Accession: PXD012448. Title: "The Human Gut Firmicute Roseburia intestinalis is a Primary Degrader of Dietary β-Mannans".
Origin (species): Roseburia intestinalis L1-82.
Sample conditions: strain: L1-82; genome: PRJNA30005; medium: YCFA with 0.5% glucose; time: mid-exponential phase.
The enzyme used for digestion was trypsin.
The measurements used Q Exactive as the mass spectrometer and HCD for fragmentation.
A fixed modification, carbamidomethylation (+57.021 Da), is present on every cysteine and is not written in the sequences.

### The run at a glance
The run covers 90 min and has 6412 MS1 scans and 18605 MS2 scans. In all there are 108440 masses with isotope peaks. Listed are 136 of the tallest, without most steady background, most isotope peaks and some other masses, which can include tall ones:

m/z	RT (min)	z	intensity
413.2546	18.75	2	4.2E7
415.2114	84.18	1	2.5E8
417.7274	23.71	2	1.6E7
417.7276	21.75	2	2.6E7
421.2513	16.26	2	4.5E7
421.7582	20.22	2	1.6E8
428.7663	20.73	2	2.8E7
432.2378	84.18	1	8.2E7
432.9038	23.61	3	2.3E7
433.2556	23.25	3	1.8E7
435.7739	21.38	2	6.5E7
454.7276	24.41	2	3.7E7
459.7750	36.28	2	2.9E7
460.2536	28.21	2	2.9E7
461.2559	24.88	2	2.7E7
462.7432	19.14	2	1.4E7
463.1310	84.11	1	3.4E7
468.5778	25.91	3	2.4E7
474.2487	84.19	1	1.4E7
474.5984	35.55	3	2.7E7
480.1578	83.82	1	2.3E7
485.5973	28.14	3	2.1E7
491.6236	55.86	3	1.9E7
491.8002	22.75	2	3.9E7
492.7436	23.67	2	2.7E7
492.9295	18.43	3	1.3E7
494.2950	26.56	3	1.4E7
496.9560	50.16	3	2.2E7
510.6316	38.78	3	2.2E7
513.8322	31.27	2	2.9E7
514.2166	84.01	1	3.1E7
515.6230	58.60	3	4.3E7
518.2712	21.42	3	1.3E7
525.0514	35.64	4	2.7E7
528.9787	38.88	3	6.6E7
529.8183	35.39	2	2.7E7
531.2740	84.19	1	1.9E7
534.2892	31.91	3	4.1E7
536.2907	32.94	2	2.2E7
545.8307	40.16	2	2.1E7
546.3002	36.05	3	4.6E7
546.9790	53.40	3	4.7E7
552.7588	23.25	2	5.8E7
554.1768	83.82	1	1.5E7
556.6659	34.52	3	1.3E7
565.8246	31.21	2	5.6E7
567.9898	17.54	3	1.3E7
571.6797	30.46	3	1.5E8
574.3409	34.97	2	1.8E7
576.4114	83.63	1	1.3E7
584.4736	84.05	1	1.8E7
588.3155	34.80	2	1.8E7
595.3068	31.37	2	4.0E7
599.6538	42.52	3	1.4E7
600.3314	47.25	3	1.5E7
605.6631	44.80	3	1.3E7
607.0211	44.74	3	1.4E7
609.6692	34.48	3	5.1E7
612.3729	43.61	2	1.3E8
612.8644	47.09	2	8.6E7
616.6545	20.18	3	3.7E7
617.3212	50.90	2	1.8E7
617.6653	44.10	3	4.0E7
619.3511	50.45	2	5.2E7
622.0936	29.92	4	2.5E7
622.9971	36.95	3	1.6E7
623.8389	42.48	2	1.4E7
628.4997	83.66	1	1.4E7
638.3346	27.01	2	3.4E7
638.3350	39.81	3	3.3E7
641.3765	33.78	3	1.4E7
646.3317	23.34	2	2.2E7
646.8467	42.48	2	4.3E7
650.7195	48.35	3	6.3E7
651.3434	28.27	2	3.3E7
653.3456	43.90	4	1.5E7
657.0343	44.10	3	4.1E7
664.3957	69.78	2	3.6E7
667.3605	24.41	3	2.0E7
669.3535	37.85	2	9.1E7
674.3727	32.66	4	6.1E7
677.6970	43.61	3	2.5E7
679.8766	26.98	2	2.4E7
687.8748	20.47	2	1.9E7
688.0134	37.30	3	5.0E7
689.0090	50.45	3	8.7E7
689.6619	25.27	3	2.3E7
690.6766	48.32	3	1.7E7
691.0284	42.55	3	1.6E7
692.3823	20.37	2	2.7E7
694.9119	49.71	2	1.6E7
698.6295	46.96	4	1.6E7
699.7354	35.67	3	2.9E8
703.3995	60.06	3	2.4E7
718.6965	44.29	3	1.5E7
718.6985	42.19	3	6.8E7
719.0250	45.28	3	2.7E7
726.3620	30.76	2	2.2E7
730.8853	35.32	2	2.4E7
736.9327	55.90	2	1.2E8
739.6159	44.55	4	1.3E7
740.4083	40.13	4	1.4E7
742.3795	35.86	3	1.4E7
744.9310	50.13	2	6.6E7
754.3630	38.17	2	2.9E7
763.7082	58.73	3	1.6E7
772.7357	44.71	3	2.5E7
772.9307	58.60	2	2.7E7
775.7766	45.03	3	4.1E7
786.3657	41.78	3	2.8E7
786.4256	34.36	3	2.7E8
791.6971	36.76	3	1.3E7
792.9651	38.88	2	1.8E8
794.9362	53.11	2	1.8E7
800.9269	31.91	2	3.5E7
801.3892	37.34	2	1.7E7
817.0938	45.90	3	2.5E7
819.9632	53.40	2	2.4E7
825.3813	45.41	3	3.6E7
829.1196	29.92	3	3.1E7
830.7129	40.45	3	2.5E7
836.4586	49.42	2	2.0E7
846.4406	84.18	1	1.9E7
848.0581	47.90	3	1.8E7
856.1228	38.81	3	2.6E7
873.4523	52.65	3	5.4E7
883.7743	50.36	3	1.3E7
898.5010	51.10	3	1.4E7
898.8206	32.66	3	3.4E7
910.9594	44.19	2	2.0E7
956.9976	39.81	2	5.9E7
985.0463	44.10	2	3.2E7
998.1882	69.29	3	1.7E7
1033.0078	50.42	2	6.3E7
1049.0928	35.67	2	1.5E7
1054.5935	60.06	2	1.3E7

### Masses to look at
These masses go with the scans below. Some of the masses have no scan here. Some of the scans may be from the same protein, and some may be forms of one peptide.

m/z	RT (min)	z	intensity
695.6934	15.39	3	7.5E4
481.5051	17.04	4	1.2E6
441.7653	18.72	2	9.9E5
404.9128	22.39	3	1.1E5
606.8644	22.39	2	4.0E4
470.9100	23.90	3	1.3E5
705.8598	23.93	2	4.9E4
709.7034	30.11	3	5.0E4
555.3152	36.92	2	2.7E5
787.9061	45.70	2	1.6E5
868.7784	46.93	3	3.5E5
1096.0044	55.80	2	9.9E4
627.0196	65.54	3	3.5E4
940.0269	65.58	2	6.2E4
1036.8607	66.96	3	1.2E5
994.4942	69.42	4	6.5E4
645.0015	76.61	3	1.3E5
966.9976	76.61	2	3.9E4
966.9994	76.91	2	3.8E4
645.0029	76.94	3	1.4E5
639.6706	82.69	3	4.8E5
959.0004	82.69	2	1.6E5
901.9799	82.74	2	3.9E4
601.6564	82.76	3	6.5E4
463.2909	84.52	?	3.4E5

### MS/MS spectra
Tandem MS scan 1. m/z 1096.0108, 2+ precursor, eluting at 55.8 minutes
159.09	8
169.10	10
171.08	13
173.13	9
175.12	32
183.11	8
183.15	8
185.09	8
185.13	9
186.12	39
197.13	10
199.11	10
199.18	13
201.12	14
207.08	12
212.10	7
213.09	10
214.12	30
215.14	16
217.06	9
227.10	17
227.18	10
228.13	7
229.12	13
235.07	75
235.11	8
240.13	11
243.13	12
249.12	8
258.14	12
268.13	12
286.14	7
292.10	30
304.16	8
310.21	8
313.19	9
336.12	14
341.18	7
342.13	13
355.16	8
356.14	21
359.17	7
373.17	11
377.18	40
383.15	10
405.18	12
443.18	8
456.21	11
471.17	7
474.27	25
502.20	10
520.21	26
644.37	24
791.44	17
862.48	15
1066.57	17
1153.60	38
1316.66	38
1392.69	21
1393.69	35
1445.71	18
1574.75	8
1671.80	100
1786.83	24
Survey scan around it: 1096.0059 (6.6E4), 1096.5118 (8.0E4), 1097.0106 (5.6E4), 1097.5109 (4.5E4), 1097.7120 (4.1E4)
Peaks accounted for: y15+ at 1671.80; b2+ at 235.07; a4+ at 377.18; y12+ at 1316.66; y11+ at 1153.60; y1+ at 175.12; b3+ at 292.10; b5+ at 520.21; y4+ at 474.27; y6+ at 644.37; y16+ at 1786.83; int. PEE at 356.14; y13+ at 1445.71; y10+ at 1066.57; y7+ at 791.44; int. PE at 227.10; int. LE-CO at 215.14; y8+ at 862.48; int. ID-CO at 201.12; b2-CH4SO+ at 171.08; int. ID at 229.12; int. DPE at 342.13; int. SGI at 258.14; int. LE at 243.13; a2+ at 207.08; b4+ at 405.18; int. SGI-H2O at 240.13; int. SGID at 373.17; b5-CH4SO+ at 456.21; int. DP at 213.09; b5-H2O+ at 502.20; int. PE-CO at 199.11; b2-H2O+ at 217.06; int. DP-CO at 185.09; y2+ at 304.16; y14+ at 1574.75; int. GID at 286.14; int. DPEE at 471.17; int. GIG at 228.13; b4-CH4SO+ at 341.18
Interpretation: M(ox)SGIDPEEYSGFAFGIGLER
Chance of being right: 0.99
Alternatives: none

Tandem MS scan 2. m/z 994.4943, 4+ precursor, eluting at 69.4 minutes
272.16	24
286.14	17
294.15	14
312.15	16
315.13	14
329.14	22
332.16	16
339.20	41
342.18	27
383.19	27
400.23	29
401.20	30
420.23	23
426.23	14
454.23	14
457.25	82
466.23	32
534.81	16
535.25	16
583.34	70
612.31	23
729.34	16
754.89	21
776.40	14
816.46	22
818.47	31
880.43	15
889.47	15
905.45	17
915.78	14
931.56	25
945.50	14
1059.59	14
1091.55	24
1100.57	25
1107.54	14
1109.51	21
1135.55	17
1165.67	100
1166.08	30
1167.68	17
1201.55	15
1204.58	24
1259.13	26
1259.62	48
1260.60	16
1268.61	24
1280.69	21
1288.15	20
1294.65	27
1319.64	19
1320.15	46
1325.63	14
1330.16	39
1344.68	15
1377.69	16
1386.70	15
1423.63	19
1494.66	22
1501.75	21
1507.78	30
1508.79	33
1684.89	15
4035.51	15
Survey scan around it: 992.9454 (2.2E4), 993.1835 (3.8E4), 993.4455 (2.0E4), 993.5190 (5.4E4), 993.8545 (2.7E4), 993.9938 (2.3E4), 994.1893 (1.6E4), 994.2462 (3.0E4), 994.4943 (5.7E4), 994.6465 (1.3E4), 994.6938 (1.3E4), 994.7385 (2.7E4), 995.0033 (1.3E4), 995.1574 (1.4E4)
Peaks accounted for: y10+ at 1165.67; y10++ at 583.34; y21++ isotope at 1259.62; y23++ at 1330.16; y7+ at 818.47; y20++ at 1166.08; b4+ at 401.20; int. LNN at 342.18; y22++ at 1294.65; b4-H2O+ at 383.19; y21++ at 1259.13; y8+ at 931.56; y19++ at 1100.57; b3+ at 272.16; int. EAQ at 329.14; y11+ at 1280.69; y24-H2O++ at 1377.69; b7+ at 729.34; y9++ at 534.81; y24++ at 1386.70; b11+ at 1201.55; y14+ at 1684.89; b5-H2O+ at 454.23
Interpretation: ASIEAQEMLNNLAAWMEESGIEFKDPHLTLQSITR selected as M+2
Chance of being right: 0.80
Alternatives: none

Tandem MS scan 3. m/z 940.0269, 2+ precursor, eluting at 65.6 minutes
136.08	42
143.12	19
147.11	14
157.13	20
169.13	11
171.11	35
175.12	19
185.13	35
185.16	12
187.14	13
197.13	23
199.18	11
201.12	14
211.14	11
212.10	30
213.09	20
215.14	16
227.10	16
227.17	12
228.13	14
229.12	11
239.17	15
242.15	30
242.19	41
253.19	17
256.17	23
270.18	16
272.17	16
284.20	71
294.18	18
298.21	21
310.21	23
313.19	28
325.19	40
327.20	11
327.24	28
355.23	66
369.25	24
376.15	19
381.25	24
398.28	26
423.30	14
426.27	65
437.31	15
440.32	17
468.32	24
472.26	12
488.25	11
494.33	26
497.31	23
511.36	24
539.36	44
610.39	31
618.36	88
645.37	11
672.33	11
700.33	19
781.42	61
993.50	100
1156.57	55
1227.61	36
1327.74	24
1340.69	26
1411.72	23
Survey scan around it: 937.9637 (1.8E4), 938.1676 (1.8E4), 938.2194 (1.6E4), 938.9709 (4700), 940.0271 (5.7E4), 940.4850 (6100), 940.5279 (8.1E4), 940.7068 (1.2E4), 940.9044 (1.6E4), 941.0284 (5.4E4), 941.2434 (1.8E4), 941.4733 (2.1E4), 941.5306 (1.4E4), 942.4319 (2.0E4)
Peaks accounted for: y8+ at 993.50; y5+ at 618.36; b3+ at 284.20; b4+ at 355.23; y6+ at 781.42; y9+ at 1156.57; b6+ at 539.36; imm. Y at 136.08; int. PNL at 325.19; y10+ at 1227.61; int. LA at 185.13; b2+ at 171.11; int. PN at 212.10; a4+ at 327.24; y11+ at 1340.69; int. LALA at 369.25; a6+ at 511.36; b5+ at 468.32; y12+ at 1411.72; int. ALA at 256.17; int. ILA at 298.21; int. LA-CO at 157.13; int. PD at 213.09; int. YPD at 376.15; int. PDYPNL at 700.33; a2+ at 143.12; y2+ at 294.18; a5+ at 440.32; int. NL at 228.13; y1+ at 147.11; int. IL at 227.17; int. PNLF at 472.26; int. IL-CO at 199.18; y8-H2O++ at 488.25
Interpretation: GILALALAYPDYPNLFK
Chance of being right: 0.99
Alternatives: none

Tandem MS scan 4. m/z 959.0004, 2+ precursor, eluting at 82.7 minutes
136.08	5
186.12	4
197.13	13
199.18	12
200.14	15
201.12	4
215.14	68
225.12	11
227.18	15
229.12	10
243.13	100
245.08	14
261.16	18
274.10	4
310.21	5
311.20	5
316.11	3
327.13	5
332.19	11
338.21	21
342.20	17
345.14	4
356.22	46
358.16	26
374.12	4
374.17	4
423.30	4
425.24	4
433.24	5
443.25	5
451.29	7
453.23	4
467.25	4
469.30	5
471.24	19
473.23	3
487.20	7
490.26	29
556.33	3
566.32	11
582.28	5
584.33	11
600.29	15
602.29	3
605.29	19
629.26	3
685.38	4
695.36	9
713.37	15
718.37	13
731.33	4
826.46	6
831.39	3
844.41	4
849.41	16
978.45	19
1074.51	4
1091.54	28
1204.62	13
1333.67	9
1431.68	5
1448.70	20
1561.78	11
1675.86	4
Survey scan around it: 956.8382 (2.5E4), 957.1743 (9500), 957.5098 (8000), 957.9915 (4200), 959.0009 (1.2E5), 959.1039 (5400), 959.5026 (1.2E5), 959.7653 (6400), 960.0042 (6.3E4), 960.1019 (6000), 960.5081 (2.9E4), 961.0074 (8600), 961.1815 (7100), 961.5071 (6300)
Peaks accounted for: b2+ at 243.13; a2+ at 215.14; b3+ at 356.22; y5+ at 490.26; y10+ at 1091.54; int. LDE at 358.16; b3-H2O+ at 338.21; y13+ at 1448.70; y9+ at 978.45; int. LLDE at 471.24; y6+ at 605.29; y2+ at 261.16; int. LLD at 342.20; y8+ at 849.41; int. LL at 227.18; b6+ at 713.37; int. AK at 200.14; int. DE at 245.08; y7+ at 718.37; y11+ at 1204.62; int. LL-CO at 199.18; b2-H2O+ at 225.12; y3+ at 332.19; y14+ at 1561.78; b5+ at 584.33; b5-H2O+ at 566.32; int. LD at 229.12; y12+ at 1333.67; b6-H2O+ at 695.36; b4-H2O+ at 451.29; b7+ at 826.46; b4+ at 469.30; y4+ at 433.24; y13-NH3+ at 1431.68; int. DGTA at 345.14; a6+ at 685.38; y10-NH3+ at 1074.51; int. LD-CO at 201.12; int. LEM at 374.17; int. DGT at 274.10; y5-NH3+ at 473.23; a5+ at 556.33
Interpretation: ELLLDEILEMLDGTAKN
Chance of being right: 0.99
Alternatives: none

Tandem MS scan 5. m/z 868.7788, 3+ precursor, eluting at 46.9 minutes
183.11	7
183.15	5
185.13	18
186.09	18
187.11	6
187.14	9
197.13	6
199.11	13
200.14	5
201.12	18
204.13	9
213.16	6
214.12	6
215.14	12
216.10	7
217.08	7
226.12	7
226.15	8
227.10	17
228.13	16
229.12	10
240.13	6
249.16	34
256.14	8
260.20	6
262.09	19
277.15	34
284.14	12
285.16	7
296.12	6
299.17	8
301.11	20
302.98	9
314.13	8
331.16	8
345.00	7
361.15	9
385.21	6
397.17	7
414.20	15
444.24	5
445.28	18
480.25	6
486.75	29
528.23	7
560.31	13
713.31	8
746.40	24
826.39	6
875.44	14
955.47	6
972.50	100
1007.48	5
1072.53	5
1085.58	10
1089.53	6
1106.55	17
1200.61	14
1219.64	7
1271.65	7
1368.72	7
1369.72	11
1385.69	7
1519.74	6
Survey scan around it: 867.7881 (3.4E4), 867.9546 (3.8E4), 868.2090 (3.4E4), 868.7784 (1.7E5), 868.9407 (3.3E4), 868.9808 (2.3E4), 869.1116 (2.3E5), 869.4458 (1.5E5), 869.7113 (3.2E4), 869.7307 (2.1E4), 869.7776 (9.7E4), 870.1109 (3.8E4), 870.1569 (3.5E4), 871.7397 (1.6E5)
Peaks accounted for: y9+ at 972.50; y9++ at 486.75; y7+ at 746.40; int. NAD at 301.11; int. DI-CO at 201.12; int. NA at 186.09; y4+ at 445.28; int. AL at 185.13; int. PE at 227.10; b10+ at 1106.55; int. LN at 228.13; int. LNAD at 414.20; y8+ at 875.44; y11+ at 1200.61; b2-NH3+ at 199.11; y5+ at 560.31; int. IT at 215.14; y10+ at 1085.58; int. DI at 229.12; int. IT-CO at 187.14; b3-NH3+ at 314.13; b3+ at 331.16; int. LNA at 299.17; y13+ at 1385.69; int. ES at 217.08; int. PESVD at 528.23; b11+ at 1219.64; y12+ at 1271.65; int. TN at 216.10; int. SV at 187.11; b14+ at 1519.74; b10-NH3+ at 1089.53; int. IT-H2O at 197.13; y9-NH3+ at 955.47; y2+ at 260.20; int. VL at 213.16; b4+ at 444.24; y20-NH3++ at 1072.53; b9+ at 1007.48; int. LN-CO at 200.14
Interpretation: SKDITNNFSVLNADLPESVDNALK
Chance of being right: 0.99
Alternatives: none

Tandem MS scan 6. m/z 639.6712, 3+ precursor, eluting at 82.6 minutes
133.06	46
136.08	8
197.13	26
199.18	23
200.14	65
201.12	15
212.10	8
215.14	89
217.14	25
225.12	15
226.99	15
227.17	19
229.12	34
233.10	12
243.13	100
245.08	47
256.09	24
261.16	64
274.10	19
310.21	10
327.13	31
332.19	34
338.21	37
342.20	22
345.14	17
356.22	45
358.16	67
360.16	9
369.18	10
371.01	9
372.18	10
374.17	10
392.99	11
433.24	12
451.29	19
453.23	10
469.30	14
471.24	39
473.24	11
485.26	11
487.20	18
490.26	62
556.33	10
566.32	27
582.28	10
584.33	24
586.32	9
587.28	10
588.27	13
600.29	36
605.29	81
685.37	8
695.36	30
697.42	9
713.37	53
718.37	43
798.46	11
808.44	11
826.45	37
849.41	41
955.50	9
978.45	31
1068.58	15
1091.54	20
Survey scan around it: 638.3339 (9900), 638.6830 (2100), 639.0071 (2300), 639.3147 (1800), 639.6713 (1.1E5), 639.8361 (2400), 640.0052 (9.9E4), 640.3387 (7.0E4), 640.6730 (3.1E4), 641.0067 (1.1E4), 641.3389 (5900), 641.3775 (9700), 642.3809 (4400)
Same neutral mass as scan 4, in a different charge state and at about the same time. Recurring here: scan 4's y3+, y4+, y5+, y6+, y7+, y8+, y9+ and y10+.
Peaks accounted for: b2+ at 243.13; a2+ at 215.14; y6+ at 605.29; int. LDE at 358.16; int. AK at 200.14; y2+ at 261.16; y5+ at 490.26; b6+ at 713.37; int. DE at 245.08; y1+ at 133.06; b3+ at 356.22; y7+ at 718.37; y8+ at 849.41; int. LLDE at 471.24; b3-H2O+ at 338.21; b7+ at 826.45; y3+ at 332.19; int. LD at 229.12; y9+ at 978.45; b6-H2O+ at 695.36; b5-H2O+ at 566.32; int. DGT-H2O at 256.09; b5+ at 584.33; int. LL-CO at 199.18; int. LLD at 342.20; y10+ at 1091.54; int. LL at 227.17; int. DGT at 274.10; b4-H2O+ at 451.29; int. DGTA at 345.14; b9+ at 1068.58; b2-H2O+ at 225.12; int. LD-CO at 201.12; b4+ at 469.30; y6-NH3+ at 588.27; y4+ at 433.24; int. EILE at 485.26; a7+ at 798.46; y5-NH3+ at 473.24; b7-H2O+ at 808.44; int. LEM at 374.17; a5+ at 556.33; y6-H2O+ at 587.28; int. MLD at 360.16; a6+ at 685.37
Interpretation: ELLLDEILEMLDGTAKN
Chance of being right: 0.99
Alternatives: none

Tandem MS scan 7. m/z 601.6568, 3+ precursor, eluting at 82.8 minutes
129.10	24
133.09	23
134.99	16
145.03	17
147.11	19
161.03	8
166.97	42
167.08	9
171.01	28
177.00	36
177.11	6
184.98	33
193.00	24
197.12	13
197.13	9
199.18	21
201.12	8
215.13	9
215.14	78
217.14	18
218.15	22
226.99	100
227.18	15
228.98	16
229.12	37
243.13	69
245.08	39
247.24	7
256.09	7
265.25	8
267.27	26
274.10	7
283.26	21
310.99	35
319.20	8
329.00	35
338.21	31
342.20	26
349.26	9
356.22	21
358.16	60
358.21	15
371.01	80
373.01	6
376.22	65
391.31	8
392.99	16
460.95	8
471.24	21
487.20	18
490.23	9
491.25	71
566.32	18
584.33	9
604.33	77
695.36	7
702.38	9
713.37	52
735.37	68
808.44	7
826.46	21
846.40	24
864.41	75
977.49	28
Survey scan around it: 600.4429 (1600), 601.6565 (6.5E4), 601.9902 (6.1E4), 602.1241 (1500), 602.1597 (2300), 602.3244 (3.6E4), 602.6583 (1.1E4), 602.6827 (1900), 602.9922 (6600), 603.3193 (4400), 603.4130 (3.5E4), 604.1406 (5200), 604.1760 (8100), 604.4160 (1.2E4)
Against scan 4, the neutral mass is about 114.04 Da lighter. Shared peaks include that scan's b2+, b3+, b5+, b6+ and b7+. Shifted by that mass: that scan's y2+ to 147.11 (y1+ here), y3+ to 218.15 (y2+ here), y4+ to 319.20 (y3+ here), y5+ to 376.22 (y4+ here), y6+ to 491.25 (y5+ here).
Peaks accounted for: a2+ at 215.14; y6+ at 604.33; y8+ at 864.41; y5+ at 491.25; b2+ at 243.13; y7+ at 735.37; y4+ at 376.22; int. LDE at 358.16; b6+ at 713.37; int. DE at 245.08; int. LD at 229.12; b3-H2O+ at 338.21; y9+ at 977.49; int. LLD at 342.20; y1-H2O+ at 129.10; y8-H2O+ at 846.40; y2+ at 218.15; b7+ at 826.46; int. LL-CO at 199.18; int. LLDE at 471.24; b3+ at 356.22; y1+ at 147.11; b5-H2O+ at 566.32; y4-H2O+ at 358.21; int. LL at 227.18; b5+ at 584.33; y2-NH3+ at 201.12; y3+ at 319.20; b6-H2O+ at 695.36; int. DGT-H2O at 256.09; int. DGT at 274.10
Interpretation: ELLLDEILEMLDGTAK
Chance of being right: 0.99
Alternatives: none

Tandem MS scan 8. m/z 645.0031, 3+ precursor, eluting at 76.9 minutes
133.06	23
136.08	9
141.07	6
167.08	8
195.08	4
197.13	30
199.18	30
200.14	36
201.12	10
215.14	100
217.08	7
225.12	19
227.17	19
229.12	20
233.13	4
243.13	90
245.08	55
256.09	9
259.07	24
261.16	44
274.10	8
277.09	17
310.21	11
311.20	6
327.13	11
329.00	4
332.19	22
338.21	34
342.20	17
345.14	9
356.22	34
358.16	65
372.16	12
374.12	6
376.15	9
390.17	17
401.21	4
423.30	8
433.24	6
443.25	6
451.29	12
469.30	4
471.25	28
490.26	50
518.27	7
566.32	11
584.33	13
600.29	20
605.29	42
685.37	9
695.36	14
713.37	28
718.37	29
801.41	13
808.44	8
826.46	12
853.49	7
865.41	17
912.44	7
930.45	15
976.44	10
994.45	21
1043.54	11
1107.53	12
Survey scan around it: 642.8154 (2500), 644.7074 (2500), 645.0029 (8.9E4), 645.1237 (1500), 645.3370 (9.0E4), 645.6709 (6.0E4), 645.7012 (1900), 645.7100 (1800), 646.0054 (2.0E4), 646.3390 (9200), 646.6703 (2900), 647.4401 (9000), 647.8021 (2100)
Against scan 6, the neutral mass is about 16.00 Da heavier. Recurring here: scan 6's b7+, y1+, y2+, y3+, y4+, y5+, y6+ and y7+. Moved by the same mass: scan 6's y8+ to 865.41, y9+ to 994.45, y10+ to 1107.53.
Peaks accounted for: a2+ at 215.14; b2+ at 243.13; int. LDE at 358.16; int. DE at 245.08; y5+ at 490.26; y2+ at 261.16; y6+ at 605.29; int. AK at 200.14; b3-H2O+ at 338.21; b3+ at 356.22; int. LL-CO at 199.18; y7+ at 718.37; b6+ at 713.37; int. LLDE at 471.25; int. EM(ox)-H2O at 259.07; y1+ at 133.06; y3+ at 332.19; y9+ at 994.45; int. LD at 229.12; int. LL at 227.17; b2-H2O+ at 225.12; int. LLD at 342.20; int. EM(ox) at 277.09; y8+ at 865.41; int. LEM(ox) at 390.17; y9-CH4SO+ at 930.45; b6-H2O+ at 695.36; y8-CH4SO+ at 801.41; b5+ at 584.33; b7+ at 826.46; b4-H2O+ at 451.29; y10+ at 1107.53; int. LEM(ox)-H2O at 372.16; y10-CH4SO+ at 1043.54; b5-H2O+ at 566.32; int. LD-CO at 201.12; y9-H2O+ at 976.44; int. DGTA at 345.14; int. DGT-H2O at 256.09; a6+ at 685.37; int. M(ox)LD at 376.15; b7-H2O+ at 808.44; int. DGT at 274.10; int. DE-CO at 217.08; y4+ at 433.24; b4+ at 469.30
Interpretation: ELLLDEILEM(ox)LDGTAKN
Chance of being right: 0.99
Alternatives: none

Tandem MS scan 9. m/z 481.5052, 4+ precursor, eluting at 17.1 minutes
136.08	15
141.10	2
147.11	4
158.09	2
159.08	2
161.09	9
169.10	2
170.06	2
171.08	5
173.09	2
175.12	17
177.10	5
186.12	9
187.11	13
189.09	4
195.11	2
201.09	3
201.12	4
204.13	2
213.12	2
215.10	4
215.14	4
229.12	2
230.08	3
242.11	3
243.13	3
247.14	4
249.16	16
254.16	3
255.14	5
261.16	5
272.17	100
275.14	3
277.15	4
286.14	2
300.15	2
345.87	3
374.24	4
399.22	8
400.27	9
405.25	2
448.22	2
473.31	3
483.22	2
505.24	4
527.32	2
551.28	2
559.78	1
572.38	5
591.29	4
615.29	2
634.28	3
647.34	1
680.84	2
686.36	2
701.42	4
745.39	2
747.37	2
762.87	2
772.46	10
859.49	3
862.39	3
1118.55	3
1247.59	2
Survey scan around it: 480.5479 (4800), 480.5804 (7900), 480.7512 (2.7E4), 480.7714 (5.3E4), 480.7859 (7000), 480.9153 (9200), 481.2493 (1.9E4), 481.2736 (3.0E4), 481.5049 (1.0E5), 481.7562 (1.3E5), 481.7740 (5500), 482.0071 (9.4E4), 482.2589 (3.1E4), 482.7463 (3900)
Peaks accounted for: no assignments
Interpretation: no confident match

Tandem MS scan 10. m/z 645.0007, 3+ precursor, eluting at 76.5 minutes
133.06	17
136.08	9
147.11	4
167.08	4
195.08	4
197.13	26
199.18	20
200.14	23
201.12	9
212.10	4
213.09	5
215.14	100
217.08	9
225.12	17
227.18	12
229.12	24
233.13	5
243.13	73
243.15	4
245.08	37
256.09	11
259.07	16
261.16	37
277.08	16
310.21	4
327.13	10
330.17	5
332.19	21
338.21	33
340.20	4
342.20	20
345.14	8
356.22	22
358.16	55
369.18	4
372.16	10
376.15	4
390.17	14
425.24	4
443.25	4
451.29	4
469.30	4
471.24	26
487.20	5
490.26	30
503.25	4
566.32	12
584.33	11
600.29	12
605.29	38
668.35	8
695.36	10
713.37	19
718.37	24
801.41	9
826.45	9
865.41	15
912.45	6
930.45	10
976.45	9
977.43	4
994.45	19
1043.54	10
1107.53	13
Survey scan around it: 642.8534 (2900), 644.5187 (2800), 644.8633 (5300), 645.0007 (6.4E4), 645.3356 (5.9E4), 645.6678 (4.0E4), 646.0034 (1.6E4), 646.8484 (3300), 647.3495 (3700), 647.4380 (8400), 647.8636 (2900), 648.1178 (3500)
The same precursor as scan 8 and at about the same time. Recurring here: that scan's y2+, y3+, y5+, y6+, y7+, y8+, y9+ and y10+.
Peaks accounted for: a2+ at 215.14; b2+ at 243.13; int. LDE at 358.16; y6+ at 605.29; int. DE at 245.08; y2+ at 261.16; b3-H2O+ at 338.21; y5+ at 490.26; int. LLDE at 471.24; int. LD at 229.12; y7+ at 718.37; int. AK at 200.14; b3+ at 356.22; y3+ at 332.19; int. LL-CO at 199.18; int. LLD at 342.20; y9+ at 994.45; b6+ at 713.37; b2-H2O+ at 225.12; y1+ at 133.06; int. EM(ox)-H2O at 259.07; int. EM(ox) at 277.08; y8+ at 865.41; int. LEM(ox) at 390.17; y10+ at 1107.53; b5-H2O+ at 566.32; int. LL at 227.18; b5+ at 584.33; y9-CH4SO+ at 930.45; y10-CH4SO+ at 1043.54; b6-H2O+ at 695.36; int. LEM(ox)-H2O at 372.16; int. DE-CO at 217.08; b7+ at 826.45; int. LD-CO at 201.12; y9-H2O+ at 976.45; y8-CH4SO+ at 801.41; int. DGTA at 345.14; b4-H2O+ at 451.29; int. M(ox)LD at 376.15; b4+ at 469.30; y9-NH3+ at 977.43; y2-H2O+ at 243.15; int. ILEM(ox) at 503.25
Interpretation: ELLLDEILEM(ox)LDGTAKN
Chance of being right: 0.99
Alternatives: none

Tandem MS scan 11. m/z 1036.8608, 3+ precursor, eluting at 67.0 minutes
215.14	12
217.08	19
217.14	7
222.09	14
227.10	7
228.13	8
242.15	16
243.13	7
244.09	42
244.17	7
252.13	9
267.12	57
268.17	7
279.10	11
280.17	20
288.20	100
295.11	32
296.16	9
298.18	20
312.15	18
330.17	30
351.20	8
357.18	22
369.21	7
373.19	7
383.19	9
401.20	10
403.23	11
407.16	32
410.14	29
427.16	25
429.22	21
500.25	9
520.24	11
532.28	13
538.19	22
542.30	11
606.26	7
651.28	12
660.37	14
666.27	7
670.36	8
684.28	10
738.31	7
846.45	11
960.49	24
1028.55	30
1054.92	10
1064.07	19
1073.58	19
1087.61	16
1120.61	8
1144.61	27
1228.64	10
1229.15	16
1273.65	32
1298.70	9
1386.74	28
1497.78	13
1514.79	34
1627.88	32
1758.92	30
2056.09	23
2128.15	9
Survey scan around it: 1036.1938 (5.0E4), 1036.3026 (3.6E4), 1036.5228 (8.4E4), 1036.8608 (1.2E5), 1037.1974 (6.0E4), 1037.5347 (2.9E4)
Peaks accounted for: y2+ at 288.20; a2+ at 267.12; int. DQ at 244.09; y12+ at 1514.79; int. YDQ at 407.16; y13+ at 1627.88; b2+ at 295.11; y10+ at 1273.65; int. LSE at 330.17; y17++ at 1028.55; y14+ at 1758.92; b3+ at 410.14; y11+ at 1386.74; y9+ at 1144.61; y7+ at 960.49; y17+ at 2056.09; b4+ at 538.19; int. DQL at 357.18; int. PTVM at 429.22; int. PTV at 298.18; int. PTV-H2O at 280.17; int. SE at 217.08; y18++ at 1064.07; y8+ at 1073.58; int. LSE-H2O at 312.15; int. QL at 242.15; y21++ isotope at 1229.15; y5+ at 660.37; y4+ at 532.28; y12-NH3+ at 1497.78; int. EI-CO at 215.14; b5+ at 651.28; int. YD at 279.10; y3+ at 403.23; int. YDQL at 520.24; int. PTVMI at 542.30; y6+ at 846.45; int. SEIA at 401.20; y21++ at 1228.64; int. LN at 228.13; y19++ at 1120.61; int. PTVMIQ at 670.36; int. MIQ at 373.19; int. APTV at 369.21; b6+ at 738.31; int. EI at 243.13
Interpretation: MYDQLSEIAPTVMIQLEALNWKEDIR selected as M+2
Chance of being right: 0.99
Alternatives: none

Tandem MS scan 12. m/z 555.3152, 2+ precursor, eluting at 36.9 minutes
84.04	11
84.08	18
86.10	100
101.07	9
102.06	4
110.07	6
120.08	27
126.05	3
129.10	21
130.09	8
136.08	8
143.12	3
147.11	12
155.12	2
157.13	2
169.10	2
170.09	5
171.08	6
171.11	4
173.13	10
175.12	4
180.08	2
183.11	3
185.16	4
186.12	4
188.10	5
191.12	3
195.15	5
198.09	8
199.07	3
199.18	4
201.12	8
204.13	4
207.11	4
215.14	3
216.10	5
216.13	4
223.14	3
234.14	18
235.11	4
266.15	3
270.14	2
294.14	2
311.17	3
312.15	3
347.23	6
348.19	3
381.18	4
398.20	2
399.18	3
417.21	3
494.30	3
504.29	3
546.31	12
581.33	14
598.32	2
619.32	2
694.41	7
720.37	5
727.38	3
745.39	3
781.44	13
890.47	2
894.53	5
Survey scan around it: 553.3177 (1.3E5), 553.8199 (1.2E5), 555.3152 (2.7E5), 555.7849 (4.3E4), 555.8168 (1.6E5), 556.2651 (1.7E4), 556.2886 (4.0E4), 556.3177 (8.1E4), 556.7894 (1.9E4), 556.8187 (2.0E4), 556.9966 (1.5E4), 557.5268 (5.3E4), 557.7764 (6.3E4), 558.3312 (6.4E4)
Peaks accounted for: imm. L/I at 86.10; imm. F at 120.08; y1-H2O+ at 129.10; imm. K-NH3 at 84.08; y2+ at 234.14; y5+ at 581.33; y7+ at 781.44; y1+ at 147.11; parent-H2O++ at 546.31; imm. Q-NH3 at 84.04; int. SL-CO at 173.13; a1+ at 101.07; y1-NH3+ at 130.09; b2-H2O+ at 198.09; int. SL at 201.12; y6+ at 694.41; y3+ at 347.23; b2+ at 216.10; y8+ at 894.53; a2+ at 188.10; int. SF at 235.11; int. SF-CO at 207.11; y2-H2O+ at 216.13; b7-H2O+ at 745.39; b2-NH3+ at 199.07; b3-H2O+ at 311.17; b4-NH3+ at 399.18; b3-NH3+ at 312.15; int. SL-H2O at 183.11; int. ISF at 348.19; y4+ at 494.30; b4-H2O+ at 398.20; b6-H2O+ at 598.32
Interpretation: QSLSISFLSK
Chance of being right: 0.99
Alternatives: none

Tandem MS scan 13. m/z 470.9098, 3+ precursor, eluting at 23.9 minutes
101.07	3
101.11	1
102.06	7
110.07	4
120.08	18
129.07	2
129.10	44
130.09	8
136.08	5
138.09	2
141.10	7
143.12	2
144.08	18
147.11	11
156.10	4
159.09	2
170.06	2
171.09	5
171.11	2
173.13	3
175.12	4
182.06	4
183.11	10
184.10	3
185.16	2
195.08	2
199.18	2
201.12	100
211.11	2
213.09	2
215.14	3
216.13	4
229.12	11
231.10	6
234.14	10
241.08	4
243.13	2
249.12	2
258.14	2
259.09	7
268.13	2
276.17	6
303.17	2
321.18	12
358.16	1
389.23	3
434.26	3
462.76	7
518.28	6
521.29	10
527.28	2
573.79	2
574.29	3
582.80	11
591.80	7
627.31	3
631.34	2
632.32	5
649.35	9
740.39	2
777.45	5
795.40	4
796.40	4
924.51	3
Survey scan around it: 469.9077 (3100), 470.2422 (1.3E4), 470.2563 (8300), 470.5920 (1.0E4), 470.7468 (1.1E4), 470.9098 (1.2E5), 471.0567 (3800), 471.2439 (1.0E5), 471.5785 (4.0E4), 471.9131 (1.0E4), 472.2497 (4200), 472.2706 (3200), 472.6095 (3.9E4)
Peaks accounted for: a2+ at 201.12; y1-H2O+ at 129.10; imm. F at 120.08; y3+ at 321.18; y1+ at 147.11; y10-H2O++ at 582.80; b2+ at 229.12; y2+ at 234.14; y5+ at 521.29; y6+ at 649.35; y1-NH3+ at 130.09; y10++ at 591.80; int. EE at 259.09; y8++ at 462.76; imm. E at 102.06; y9-H2O++ at 518.28; int. FK at 276.17; int. EE-CO at 231.10; y6-NH3+ at 632.32; y7+ at 777.45; int. EE-H2O at 241.08; y2-H2O+ at 216.13; int. LE-CO at 215.14; y7++ at 389.23; imm. Q at 101.07; y4+ at 434.26; y8+ at 924.51; int. LE at 243.13; y6-H2O+ at 631.34; b2-H2O+ at 211.11; y9++ at 527.28; y3-H2O+ at 303.17; b3+ at 358.16; imm. K at 101.11
Interpretation: DLEEFKQSLSSK
Chance of being right: 0.99
Alternatives: none

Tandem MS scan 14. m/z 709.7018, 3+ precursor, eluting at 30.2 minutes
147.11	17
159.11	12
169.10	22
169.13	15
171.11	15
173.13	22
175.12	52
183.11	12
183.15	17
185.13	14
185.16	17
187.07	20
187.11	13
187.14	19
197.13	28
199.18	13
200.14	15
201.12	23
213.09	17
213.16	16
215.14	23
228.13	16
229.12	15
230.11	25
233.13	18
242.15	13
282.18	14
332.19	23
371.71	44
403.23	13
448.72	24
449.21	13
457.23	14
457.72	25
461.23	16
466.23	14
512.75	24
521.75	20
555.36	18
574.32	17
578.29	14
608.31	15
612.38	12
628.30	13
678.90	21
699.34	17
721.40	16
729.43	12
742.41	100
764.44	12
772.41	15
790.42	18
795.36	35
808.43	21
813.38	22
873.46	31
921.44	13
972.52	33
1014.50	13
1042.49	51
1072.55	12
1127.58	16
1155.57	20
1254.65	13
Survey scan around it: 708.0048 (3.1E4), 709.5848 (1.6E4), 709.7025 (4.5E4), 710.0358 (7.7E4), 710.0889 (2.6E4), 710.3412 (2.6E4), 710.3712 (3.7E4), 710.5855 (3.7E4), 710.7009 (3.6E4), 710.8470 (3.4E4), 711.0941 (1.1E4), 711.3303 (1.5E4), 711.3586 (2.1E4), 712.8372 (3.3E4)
Peaks accounted for: y7+ at 742.41; b9+ at 1042.49; y7++ at 371.71; y9+ at 972.52; y8+ at 873.46; b8++ at 457.72; int. TQ at 230.11; b8-H2O++ at 448.72; b9-H2O++ at 512.75; y2-NH3+ at 201.12; y3+ at 332.19; b7+ at 813.38; int. PA at 169.10; b9++ at 521.75; b10+ at 1155.57; y1+ at 147.11; b6+ at 699.34; y5+ at 574.32; int. IV-CO at 185.16; a10+ at 1127.58; int. IV at 213.16; y4+ at 461.23; int. VE at 229.12; y2-H2O+ at 200.14; int. AL at 185.13; int. PAL at 282.18; b10++ at 578.29; b5+ at 628.30; a9+ at 1014.50; int. QI at 242.15; b11+ at 1254.65
Interpretation: ENRVEANTQIVMPALENAK
Chance of being right: 0.99
Alternatives: none

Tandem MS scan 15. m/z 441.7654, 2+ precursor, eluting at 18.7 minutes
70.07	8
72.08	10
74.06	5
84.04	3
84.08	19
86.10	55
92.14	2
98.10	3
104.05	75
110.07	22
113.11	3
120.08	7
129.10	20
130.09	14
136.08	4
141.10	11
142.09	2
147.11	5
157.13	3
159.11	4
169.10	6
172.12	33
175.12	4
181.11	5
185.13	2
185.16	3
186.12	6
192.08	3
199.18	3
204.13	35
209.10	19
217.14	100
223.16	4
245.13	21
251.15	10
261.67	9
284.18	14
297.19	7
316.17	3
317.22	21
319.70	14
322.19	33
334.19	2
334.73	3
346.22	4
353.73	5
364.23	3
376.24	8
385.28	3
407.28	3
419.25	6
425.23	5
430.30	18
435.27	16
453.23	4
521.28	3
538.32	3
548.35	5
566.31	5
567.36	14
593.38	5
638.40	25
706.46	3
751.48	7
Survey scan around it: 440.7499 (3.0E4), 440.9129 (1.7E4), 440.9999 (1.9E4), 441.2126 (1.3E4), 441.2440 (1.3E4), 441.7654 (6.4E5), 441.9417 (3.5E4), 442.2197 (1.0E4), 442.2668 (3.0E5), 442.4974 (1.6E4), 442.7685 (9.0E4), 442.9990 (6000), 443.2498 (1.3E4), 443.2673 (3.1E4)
Peaks accounted for: imm. L/I at 86.10; y2+ at 204.13; y3+ at 317.22; b2-H2O+ at 245.13; y1-H2O+ at 129.10; imm. K-NH3 at 84.08; y1-NH3+ at 130.09; imm. V at 72.08; imm. F at 120.08; y2-H2O+ at 186.12; y1+ at 147.11; b4+ at 566.31; imm. Y at 136.08; a4+ at 538.32
Interpretation: VYRFIGK
Chance of being right: 0.85
Alternatives: none

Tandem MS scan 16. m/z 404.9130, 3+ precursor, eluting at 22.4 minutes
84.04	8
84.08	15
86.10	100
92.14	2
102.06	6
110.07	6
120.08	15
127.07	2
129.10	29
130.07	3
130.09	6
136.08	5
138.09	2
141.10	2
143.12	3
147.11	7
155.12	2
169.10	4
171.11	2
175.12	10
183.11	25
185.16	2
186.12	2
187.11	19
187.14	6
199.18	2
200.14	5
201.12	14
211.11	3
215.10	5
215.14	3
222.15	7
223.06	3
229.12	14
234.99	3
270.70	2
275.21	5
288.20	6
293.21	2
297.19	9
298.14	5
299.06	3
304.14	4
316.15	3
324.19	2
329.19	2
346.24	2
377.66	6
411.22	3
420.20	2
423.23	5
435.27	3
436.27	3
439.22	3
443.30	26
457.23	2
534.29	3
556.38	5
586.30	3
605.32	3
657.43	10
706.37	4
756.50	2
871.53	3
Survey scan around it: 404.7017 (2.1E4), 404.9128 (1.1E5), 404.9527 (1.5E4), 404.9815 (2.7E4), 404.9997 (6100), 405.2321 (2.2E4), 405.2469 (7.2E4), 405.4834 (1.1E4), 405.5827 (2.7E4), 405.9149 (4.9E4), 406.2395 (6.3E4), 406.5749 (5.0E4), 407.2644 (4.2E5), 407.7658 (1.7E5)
Peaks accounted for: imm. L/I at 86.10; y1-H2O+ at 129.10; y4+ at 443.30; int. DV-CO at 187.11; imm. K-NH3 at 84.08; b2+ at 229.12; a2+ at 201.12; y6+ at 657.43; int. PAK at 297.19; imm. E-H2O at 84.04; y4++ at 222.15; y1+ at 147.11; a1+ at 102.06; int. TL-CO at 187.14; y1-NH3+ at 130.09; int. DV at 215.10; y2+ at 275.21; int. AK at 200.14; int. DVT-H2O at 298.14; y5+ at 556.38; int. PA at 169.10; int. DVT at 316.15; y8++ at 436.27; b2-H2O+ at 211.11; int. TL at 215.14; y8+ at 871.53; b4-H2O+ at 439.22; y7+ at 756.50; y3+ at 346.24; int. PA-CO at 141.10; b3-H2O+ at 324.19; b4+ at 457.23
Interpretation: EVIDVTLPAKK
Chance of being right: 0.99
Alternatives: none

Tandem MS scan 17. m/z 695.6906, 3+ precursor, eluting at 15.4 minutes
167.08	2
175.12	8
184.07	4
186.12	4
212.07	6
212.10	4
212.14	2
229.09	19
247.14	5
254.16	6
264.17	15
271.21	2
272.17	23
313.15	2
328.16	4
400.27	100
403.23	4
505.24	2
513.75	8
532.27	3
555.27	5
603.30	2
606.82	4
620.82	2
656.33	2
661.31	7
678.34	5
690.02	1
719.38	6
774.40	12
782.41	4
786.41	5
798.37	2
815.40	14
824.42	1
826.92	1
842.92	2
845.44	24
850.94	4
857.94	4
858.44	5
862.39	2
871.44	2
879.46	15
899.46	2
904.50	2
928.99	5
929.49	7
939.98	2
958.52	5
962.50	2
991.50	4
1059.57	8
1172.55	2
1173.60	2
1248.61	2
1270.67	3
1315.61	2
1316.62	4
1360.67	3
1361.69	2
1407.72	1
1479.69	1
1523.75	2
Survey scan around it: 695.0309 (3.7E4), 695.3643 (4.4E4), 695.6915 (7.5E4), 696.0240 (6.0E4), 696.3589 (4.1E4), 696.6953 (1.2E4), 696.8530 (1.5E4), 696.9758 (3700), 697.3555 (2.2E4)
Peaks accounted for: y7+ at 845.44; b2+ at 229.09; y15++ at 879.46; b7+ at 815.40; y6+ at 774.40; y1+ at 175.12; y9+ at 1059.57; b9++ at 513.75; y5+ at 661.31; y16++ isotope at 929.49; b2-NH3+ at 212.07; b10-H2O++ at 555.27; y8+ at 958.52; y16++ at 928.99; b6+ at 678.34; y3+ at 403.23; b3+ at 328.16; int. PN at 212.10; y14++ at 850.94; y13++ at 782.41; y4+ at 532.27; y11+ at 1270.67; b12++ at 656.33; int. PNT at 313.15; b11++ at 620.82; y10+ at 1173.60; b9-NH3++ at 505.24; b7-NH3+ at 798.37; y12+ at 1407.72; parent-NH3+++ at 690.02
Interpretation: NNVGHRHPNTIALEEVER
Chance of being right: 0.99
Alternatives: none

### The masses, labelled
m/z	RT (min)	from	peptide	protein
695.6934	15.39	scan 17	NNVGHRHPNTIALEEVER	pheS
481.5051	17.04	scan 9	not assigned	-
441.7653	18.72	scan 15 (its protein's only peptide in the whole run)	VYRFIGK	Uncharacterized protein (C7G9H7) (rests on one peptide)
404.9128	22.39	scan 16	EVIDVTLPAKK	pheS
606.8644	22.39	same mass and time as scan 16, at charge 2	EVIDVTLPAKK	pheS
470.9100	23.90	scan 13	DLEEFKQSLSSK	DUF4393 domain-containing protein (C7GC19)
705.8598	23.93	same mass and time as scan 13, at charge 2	DLEEFKQSLSSK	DUF4393 domain-containing protein (C7GC19)
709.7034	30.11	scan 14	ENRVEANTQIVMPALENAK	DUF4393 domain-containing protein (C7GC19)
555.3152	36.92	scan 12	QSLSISFLSK	DUF4393 domain-containing protein (C7GC19)
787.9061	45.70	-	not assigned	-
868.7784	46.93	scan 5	SKDITNNFSVLNADLPESVDNALK	DUF4393 domain-containing protein (C7GC19)
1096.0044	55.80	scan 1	M(ox)SGIDPEEYSGFAFGIGLER	pheS
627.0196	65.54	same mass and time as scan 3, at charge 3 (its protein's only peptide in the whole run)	GILALALAYPDYPNLFK	Tail completion protein (A0AAQ2Z6X4) (rests on one peptide)
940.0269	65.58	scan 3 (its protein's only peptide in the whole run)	GILALALAYPDYPNLFK	Tail completion protein (A0AAQ2Z6X4) (rests on one peptide)
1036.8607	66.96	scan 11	MYDQLSEIAPTVMIQLEALNWKEDIR selected as M+2	fhuD
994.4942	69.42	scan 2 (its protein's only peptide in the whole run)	ASIEAQEMLNNLAAWMEESGIEFKDPHLTLQSITR selected as M+2 (uncertain)	Tail completion protein (A0AAQ2Z6X4), if the peptide is right (rests on one peptide)
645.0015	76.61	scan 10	ELLLDEILEM(ox)LDGTAKN	fhuD
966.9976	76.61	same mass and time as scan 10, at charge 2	ELLLDEILEM(ox)LDGTAKN	fhuD
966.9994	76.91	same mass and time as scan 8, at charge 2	ELLLDEILEM(ox)LDGTAKN	fhuD
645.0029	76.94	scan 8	ELLLDEILEM(ox)LDGTAKN	fhuD
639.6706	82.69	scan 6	ELLLDEILEMLDGTAKN	fhuD
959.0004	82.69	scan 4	ELLLDEILEMLDGTAKN	fhuD
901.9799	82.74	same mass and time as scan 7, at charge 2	ELLLDEILEMLDGTAK	fhuD
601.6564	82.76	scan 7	ELLLDEILEMLDGTAK	fhuD
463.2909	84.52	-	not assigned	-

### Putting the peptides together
- Scans 1, 16 and 17: 3 peptides of Phenylalanine--tRNA ligase alpha subunit (pheS, C7GDE8). These scans cover residues 95-123 and 299-318 of its 343 residues.
- Scans 4, 6, 7, 8, 10 and 11: 3 peptides of Iron(3+)-hydroxamate-binding protein FhuD (fhuD, A0AAQ2UH27). These scans cover residues 162-187 and 333-349 of its 349 residues.
- Scans 5, 12, 13 and 14: 4 peptides of DUF4393 domain-containing protein (RIL182_02258, C7GC19). These scans cover residues 2-25, 64-75, 82-100 and 191-200 of its 262 residues.